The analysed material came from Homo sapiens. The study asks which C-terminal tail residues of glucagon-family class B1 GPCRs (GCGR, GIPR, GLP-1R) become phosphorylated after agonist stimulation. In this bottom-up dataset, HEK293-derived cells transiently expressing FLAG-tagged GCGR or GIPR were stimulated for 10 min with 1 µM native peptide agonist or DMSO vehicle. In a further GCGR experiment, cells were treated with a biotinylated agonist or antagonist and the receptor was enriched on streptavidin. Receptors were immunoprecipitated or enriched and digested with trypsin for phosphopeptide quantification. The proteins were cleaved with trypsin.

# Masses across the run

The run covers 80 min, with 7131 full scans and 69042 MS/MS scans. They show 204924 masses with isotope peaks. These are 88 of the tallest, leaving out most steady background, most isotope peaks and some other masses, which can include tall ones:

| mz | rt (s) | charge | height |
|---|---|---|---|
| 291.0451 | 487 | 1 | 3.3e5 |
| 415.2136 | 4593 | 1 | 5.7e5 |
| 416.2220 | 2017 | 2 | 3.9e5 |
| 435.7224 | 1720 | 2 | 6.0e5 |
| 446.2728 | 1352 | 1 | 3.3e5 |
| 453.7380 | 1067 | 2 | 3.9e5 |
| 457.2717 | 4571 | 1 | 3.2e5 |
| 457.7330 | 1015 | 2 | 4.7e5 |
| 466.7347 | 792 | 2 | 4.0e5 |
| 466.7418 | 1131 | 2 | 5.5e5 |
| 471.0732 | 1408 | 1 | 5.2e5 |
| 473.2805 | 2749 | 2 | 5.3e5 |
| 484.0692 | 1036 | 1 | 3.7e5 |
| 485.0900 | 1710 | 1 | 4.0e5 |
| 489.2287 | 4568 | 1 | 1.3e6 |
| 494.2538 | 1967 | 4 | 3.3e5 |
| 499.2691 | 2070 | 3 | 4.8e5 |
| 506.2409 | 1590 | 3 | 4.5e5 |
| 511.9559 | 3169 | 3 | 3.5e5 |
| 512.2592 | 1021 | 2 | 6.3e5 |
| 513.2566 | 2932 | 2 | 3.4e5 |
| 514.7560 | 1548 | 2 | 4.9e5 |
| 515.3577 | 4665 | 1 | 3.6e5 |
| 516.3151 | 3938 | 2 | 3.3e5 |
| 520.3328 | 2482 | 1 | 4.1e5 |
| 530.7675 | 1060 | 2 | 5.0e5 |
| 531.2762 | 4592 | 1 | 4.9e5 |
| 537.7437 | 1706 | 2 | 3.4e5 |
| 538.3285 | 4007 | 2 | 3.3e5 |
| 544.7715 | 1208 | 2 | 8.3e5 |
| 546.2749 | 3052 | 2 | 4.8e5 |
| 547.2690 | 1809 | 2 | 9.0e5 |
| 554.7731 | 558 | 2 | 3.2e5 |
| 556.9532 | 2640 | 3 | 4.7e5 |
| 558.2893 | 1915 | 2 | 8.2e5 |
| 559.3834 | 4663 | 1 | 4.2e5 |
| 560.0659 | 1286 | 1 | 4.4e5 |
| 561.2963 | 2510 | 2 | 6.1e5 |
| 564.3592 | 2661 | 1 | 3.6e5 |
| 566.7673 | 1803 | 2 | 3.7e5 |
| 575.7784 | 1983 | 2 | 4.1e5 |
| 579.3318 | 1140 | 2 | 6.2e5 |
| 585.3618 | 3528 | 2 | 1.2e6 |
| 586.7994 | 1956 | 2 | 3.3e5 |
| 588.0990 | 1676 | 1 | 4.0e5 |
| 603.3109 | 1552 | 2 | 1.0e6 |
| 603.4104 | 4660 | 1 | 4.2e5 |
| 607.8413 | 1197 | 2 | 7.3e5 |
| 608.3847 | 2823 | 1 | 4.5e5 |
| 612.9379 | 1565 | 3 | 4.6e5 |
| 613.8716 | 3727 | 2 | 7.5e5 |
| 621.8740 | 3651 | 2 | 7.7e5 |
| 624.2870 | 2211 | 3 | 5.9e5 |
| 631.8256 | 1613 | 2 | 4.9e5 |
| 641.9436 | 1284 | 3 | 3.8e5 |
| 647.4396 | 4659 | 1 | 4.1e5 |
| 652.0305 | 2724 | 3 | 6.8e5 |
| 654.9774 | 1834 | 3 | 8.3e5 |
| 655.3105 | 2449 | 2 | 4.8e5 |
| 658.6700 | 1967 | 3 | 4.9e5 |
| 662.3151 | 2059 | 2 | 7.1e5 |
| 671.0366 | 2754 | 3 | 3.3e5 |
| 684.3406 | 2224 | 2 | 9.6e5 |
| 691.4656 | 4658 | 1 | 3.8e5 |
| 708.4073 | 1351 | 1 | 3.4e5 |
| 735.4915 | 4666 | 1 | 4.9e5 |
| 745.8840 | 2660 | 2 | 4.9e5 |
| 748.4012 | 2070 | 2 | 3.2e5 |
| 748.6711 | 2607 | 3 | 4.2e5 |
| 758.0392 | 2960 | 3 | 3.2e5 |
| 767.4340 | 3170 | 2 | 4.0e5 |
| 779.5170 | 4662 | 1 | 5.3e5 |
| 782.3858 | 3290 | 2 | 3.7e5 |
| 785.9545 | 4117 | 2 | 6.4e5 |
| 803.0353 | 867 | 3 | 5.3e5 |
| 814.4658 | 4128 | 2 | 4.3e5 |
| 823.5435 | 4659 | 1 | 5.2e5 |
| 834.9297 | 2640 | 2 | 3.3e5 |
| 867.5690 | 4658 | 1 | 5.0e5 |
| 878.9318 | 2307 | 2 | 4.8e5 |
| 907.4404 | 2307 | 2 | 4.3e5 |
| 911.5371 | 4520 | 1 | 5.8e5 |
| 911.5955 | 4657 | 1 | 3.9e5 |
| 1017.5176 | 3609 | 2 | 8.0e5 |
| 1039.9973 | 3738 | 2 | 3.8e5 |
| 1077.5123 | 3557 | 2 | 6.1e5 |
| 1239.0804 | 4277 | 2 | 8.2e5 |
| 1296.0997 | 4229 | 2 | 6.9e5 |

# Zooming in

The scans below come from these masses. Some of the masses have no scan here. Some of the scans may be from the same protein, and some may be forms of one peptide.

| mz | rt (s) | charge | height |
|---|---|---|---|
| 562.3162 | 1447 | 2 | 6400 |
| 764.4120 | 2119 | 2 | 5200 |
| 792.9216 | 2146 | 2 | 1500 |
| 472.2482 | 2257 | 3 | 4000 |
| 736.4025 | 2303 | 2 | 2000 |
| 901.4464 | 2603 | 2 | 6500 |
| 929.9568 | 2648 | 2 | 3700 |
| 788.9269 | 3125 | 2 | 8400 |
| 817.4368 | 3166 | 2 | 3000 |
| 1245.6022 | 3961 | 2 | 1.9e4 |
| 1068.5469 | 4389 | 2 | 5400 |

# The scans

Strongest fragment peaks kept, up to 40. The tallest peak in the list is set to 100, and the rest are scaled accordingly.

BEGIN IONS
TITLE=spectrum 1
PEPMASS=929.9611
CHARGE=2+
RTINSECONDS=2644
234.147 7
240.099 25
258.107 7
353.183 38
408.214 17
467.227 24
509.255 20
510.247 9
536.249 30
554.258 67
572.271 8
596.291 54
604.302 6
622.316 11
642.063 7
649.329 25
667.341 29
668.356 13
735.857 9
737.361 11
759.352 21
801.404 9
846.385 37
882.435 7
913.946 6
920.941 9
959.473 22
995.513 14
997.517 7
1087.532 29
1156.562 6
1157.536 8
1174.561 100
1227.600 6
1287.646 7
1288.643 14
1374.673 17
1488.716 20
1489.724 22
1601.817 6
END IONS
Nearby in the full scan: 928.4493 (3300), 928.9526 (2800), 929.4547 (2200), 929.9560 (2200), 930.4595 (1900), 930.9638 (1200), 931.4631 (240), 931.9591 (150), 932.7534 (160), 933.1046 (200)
Peaks accounted for:
234.15	y2
240.10	b2-18
258.11	b2
353.18	b3-18
408.21	y4
467.23	b4-18
509.26	y5
554.26	b5-18
572.27	b5
596.29	y6
667.34	b6-18
735.86	y14-18^2
759.35	y7
801.40	y15^2
846.39	y8
882.44	b8-18
920.94	precursor-18^2
959.47	y9
995.51	b9-18
1087.53	y10
1156.56	y11-18
1157.54	y11-17
1174.56	y11
1287.65	y12
1374.67	y13
1488.72	y14
1489.72	y14 M+1
1601.82	y15
Plausible peptides: {"E(cam)ALNSLSQLSYSTSSSK": 0.40, "(cam)-EALNSLSQLSYSTSSSK": 0.10, "another sequence or form": 0.50}
Localization is not certain.

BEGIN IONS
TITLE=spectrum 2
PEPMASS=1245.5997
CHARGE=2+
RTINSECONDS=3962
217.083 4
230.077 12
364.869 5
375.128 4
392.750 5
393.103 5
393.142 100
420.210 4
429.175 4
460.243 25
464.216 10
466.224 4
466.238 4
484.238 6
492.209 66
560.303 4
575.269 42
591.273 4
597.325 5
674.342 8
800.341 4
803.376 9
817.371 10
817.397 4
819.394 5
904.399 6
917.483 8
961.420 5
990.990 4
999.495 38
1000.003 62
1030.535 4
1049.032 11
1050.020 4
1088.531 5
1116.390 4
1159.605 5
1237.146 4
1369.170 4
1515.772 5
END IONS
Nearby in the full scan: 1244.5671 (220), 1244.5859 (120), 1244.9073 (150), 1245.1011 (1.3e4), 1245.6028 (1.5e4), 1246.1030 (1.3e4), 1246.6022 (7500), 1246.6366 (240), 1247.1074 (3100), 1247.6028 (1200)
Peaks accounted for:
217.08	internal DT
230.08	b2
375.13	b3-18
393.14	b3
460.24	y4
464.22	a4
484.24	internal PEVSA
492.21	b4
575.27	y5
597.33	internal PEVSAL
674.34	y6
800.34	b7-17
803.38	y7
817.37	b7
904.40	b8
990.99	y18-17^2
999.50	y18^2
1000.00	y18^2 M+1
1049.03	y19^2
1088.53	b10
Plausible peptides: {"DNYVPEVSALDQEIIEVDPDTK with an M+1 precursor": 0.80, "another sequence or form": 0.20}

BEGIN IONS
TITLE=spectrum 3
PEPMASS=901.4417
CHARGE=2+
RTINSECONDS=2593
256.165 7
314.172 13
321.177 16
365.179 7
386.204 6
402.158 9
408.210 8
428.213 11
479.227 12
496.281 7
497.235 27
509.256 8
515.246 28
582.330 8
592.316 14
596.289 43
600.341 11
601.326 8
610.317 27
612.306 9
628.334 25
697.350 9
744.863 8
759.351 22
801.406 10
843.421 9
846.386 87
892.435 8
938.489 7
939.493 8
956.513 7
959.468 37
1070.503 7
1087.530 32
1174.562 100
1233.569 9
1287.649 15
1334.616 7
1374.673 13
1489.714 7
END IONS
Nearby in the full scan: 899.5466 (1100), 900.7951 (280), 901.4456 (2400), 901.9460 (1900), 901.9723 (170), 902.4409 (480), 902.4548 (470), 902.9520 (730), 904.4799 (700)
Peaks accounted for:
314.17	b3
321.18	y3
386.20	internal ALNS
408.21	y4
428.21	b4
497.24	b5-18
509.26	y5
515.25	b5
596.29	y6
610.32	b6-18
628.33	b6
697.35	b7-18
744.86	y14^2
759.35	y7
801.41	y15^2
843.42	b8
846.39	y8
892.44	precursor-18^2
938.49	b9-18
956.51	b9
959.47	y9
1070.50	y10-17
1087.53	y10
1174.56	y11
1287.65	y12
1374.67	y13
Plausible peptides: {"EALNSLSQLSYSTSSSK": 0.99}

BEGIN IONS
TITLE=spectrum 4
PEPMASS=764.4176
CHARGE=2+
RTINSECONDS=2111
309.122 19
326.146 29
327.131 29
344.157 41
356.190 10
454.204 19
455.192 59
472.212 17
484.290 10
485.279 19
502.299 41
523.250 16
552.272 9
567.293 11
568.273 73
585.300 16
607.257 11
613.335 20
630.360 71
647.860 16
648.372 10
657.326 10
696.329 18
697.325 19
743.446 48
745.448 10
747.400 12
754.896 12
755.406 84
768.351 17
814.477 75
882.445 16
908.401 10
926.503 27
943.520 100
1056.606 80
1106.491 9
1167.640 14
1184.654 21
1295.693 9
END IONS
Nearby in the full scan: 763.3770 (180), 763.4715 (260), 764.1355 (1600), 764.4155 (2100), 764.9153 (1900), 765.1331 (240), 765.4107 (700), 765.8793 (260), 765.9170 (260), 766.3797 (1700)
Peaks accounted for:
326.15	b3-18
327.13	b3-17
344.16	b3
454.20	b4-18
455.19	b4-17
472.21	b4
484.29	y4-18
485.28	y4-17
502.30	y4
567.29	b5-18
568.27	b5-17
585.30	b5
613.34	y5-17
630.36	y5
647.86	y11-18^2
696.33	b6-18
697.33	b6-17
743.45	y6
755.41	precursor-18^2
768.35	b7-17
814.48	y7
926.50	y8-17
943.52	y8
1056.61	y9
1167.64	y10-17
1184.65	y10
1295.69	y11-17
Plausible peptides: {"QSQQLEALQQQVK": 0.90}

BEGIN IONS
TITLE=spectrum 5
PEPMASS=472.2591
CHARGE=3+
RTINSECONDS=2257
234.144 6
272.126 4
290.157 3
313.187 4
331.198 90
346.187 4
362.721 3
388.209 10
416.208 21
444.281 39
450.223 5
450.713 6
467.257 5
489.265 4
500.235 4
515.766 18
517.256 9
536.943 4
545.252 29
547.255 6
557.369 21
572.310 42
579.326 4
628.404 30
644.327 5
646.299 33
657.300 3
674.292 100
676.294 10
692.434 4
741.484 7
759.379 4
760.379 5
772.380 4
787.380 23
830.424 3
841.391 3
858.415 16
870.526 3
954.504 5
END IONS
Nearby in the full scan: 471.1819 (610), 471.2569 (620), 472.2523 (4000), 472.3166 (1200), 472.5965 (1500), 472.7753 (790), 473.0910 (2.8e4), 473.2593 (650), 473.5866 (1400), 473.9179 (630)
Peaks accounted for:
234.14	y2
313.19	y3-18
331.20	y3
388.21	a3
416.21	b3
444.28	y4
517.26	a4
545.25	b4
557.37	y5
628.40	y6
646.30	a5
674.29	b5
741.48	y7
759.38	a6
787.38	b6
830.42	a7
841.39	b7-17
858.42	b7
870.53	y8
Plausible peptides: {"RVC(cam)EEIAIIPSK": 0.90}

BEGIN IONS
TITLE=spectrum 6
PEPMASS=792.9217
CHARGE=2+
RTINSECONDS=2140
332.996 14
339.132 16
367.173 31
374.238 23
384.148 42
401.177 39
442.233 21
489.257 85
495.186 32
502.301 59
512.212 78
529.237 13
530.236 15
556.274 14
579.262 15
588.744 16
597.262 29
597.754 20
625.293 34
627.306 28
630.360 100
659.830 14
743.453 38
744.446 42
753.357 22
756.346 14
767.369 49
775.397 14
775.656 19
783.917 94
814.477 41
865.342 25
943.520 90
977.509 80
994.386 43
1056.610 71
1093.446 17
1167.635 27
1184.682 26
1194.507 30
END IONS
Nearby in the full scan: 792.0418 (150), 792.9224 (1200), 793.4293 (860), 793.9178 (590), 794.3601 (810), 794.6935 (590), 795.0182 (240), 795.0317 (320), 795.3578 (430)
Compared with scan 4, the neutral mass is about 57.01 Da heavier. The peaks in common include that scan's y4, y5, y6, y7, y8 and y9.
Peaks accounted for:
374.24	y3
384.15	b3-17
401.18	b3
442.23	internal QLEA
502.30	y4
512.21	b4-17
529.24	b4
625.29	b5-17
630.36	y5
743.45	y6
753.36	b6-18
783.92	precursor-18^2
814.48	y7
943.52	y8
1056.61	y9
1167.64	y10-17
1184.68	y10
Plausible peptides: {"(cam)-QSQQLEALQQQVK": 0.70, "another sequence or form": 0.30}

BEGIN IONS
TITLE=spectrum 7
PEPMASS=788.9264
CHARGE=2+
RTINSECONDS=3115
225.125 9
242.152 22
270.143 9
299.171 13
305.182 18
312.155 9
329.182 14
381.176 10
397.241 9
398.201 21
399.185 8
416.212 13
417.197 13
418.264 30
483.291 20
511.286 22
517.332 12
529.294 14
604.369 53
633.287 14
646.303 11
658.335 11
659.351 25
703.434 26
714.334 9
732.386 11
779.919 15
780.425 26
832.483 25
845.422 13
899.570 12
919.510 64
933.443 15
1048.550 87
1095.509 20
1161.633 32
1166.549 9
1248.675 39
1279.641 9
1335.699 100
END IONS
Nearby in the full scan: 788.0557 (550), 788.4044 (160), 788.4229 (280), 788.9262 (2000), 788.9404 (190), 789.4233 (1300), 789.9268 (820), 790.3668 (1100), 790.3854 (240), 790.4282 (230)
Peaks accounted for:
225.13	b2-17
242.15	b2
305.18	y3
312.16	b3-17
329.18	b3
398.20	b4-18
399.19	b4-17
416.21	b4
417.20	internal SSLE
418.26	y4
511.29	b5-18
517.33	y5
529.29	b5
604.37	y6
658.34	b6
659.35	y13-18^2
703.43	y7
732.39	y14^2
779.92	precursor-18^2
780.43	precursor-17^2
832.48	y8
919.51	y9
1048.55	y10
1161.63	y11
1248.68	y12
1335.70	y13
Plausible peptides: {"LQSSLESEVSVLASK": 0.99}

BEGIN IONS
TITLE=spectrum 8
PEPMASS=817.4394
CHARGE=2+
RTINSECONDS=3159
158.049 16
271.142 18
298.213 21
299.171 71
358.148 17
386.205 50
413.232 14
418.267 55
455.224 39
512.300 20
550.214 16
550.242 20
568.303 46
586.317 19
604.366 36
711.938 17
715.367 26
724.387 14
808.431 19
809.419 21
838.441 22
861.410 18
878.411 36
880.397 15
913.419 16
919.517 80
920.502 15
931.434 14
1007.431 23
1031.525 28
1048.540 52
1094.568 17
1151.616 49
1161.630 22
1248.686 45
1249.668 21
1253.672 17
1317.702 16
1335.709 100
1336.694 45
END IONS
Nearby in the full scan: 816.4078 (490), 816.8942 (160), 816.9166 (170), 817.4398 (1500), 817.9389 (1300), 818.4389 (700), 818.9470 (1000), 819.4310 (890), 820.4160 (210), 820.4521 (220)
Compared with scan 7, the neutral mass is about 57.03 Da heavier. Recurring here: scan 7's y4, y6, y9, y10, y11, y12 and y13. Shifted by that mass: scan 7's b2 to 299.17, b3 to 386.21, b5 to 586.32, b6 to 715.37.
Peaks accounted for:
299.17	b2
386.21	b3
418.27	y4
455.22	b4-18
568.30	b5-18
586.32	b5
604.37	y6
715.37	b6
808.43	precursor-18^2
913.42	b8-18
919.52	y9
931.43	b8
1031.53	y10-17
1048.54	y10
1161.63	y11
1248.69	y12
1317.70	y13-18
1335.71	y13
Plausible peptides: {"(cam)-LQSSLESEVSVLASK": 0.70, "another sequence or form": 0.30}

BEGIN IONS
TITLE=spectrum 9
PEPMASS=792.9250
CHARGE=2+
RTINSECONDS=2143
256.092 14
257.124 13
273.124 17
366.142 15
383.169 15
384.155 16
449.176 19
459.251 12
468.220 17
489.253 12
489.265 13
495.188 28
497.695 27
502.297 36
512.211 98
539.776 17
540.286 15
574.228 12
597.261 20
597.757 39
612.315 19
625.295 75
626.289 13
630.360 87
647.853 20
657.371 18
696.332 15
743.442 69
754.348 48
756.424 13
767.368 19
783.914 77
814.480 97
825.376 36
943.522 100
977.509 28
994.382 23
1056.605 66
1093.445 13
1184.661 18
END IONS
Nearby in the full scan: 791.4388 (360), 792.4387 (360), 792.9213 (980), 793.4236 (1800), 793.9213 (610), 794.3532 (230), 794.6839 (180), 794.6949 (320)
Peaks accounted for: none made
Plausible peptides: no peptide assigned

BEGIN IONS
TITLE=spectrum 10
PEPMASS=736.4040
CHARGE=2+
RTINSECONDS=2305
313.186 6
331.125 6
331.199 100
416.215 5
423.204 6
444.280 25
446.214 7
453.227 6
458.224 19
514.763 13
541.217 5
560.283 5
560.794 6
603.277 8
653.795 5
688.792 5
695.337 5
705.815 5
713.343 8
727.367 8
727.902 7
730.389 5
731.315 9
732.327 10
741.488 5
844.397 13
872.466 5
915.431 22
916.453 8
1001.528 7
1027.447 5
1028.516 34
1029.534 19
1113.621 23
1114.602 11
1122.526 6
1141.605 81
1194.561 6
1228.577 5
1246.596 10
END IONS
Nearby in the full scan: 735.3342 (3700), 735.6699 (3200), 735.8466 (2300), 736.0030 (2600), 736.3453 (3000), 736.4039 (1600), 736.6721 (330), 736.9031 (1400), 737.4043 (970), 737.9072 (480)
Peaks accounted for:
313.19	y3-18
331.20	y3
444.28	y4
458.22	b7^2
514.76	b8^2
731.32	b5
741.49	y7
844.40	b6
915.43	b7
1028.52	b8
1141.61	b9
Plausible peptides: {"(cam)-RVC(cam)EEIAIIPSK": 0.40, "RVC(cam)EE(cam)IAIIPSK": 0.20, "RVC(cam)E(cam)EIAIIPSK": 0.15, "another sequence or form": 0.25}
Localization is not certain.

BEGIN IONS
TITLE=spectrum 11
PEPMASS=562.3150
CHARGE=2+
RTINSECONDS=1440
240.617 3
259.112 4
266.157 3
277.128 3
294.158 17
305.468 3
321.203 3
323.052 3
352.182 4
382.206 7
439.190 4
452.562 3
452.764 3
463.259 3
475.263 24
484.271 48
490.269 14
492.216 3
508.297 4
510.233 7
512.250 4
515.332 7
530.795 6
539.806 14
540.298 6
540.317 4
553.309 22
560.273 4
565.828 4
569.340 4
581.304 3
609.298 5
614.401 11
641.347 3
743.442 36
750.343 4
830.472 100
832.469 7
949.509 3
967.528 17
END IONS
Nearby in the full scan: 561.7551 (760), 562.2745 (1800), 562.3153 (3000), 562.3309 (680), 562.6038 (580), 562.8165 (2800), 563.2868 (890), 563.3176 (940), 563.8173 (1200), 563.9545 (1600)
Peaks accounted for:
266.16	a2
294.16	b2
475.26	b8^2
484.27	y8^2
492.22	b4-18
510.23	b4
515.33	y4
553.31	precursor-18^2
581.30	a5
609.30	b5
614.40	y5
743.44	y6
830.47	y7
949.51	b8
967.53	y8
Plausible peptides: {"(cam)-VHSEVVQIR": 0.85, "another sequence or form": 0.15}

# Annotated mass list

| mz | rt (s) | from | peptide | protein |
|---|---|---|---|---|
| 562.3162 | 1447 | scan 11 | (cam)-VHSEVVQIR | RAI14 |
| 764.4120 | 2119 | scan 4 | QSQQLEALQQQVK | RAI14 |
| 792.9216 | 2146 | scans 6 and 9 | (cam)-QSQQLEALQQQVK (uncertain) | RAI14, if the peptide is right |
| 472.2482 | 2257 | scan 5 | RVC(cam)EEIAIIPSK | RPS17 |
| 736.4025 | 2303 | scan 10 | (cam)-RVC(cam)EEIAIIPSK (only a guess) | RPS17, if the peptide is right |
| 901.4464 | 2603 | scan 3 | EALNSLSQLSYSTSSSK | RAI14 |
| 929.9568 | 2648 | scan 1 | E(cam)ALNSLSQLSYSTSSSK (only a guess) | RAI14, if the peptide is right |
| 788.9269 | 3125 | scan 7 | LQSSLESEVSVLASK | RAI14 |
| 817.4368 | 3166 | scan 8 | (cam)-LQSSLESEVSVLASK (uncertain) | RAI14, if the peptide is right |
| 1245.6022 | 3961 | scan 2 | DNYVPEVSALDQEIIEVDPDTK with an M+1 precursor (uncertain) | RPS17, if the peptide is right |
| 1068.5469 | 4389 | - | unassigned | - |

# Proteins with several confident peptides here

- Scans 3, 4, 7 and 11: 4 peptides of Ankycorbin (RAI14, Q9P0K7). These scans cover residues 792-806, 817-825, 896-912 and 914-926 of its 980 residues. Scans 1, 6 and 8 may belong here too.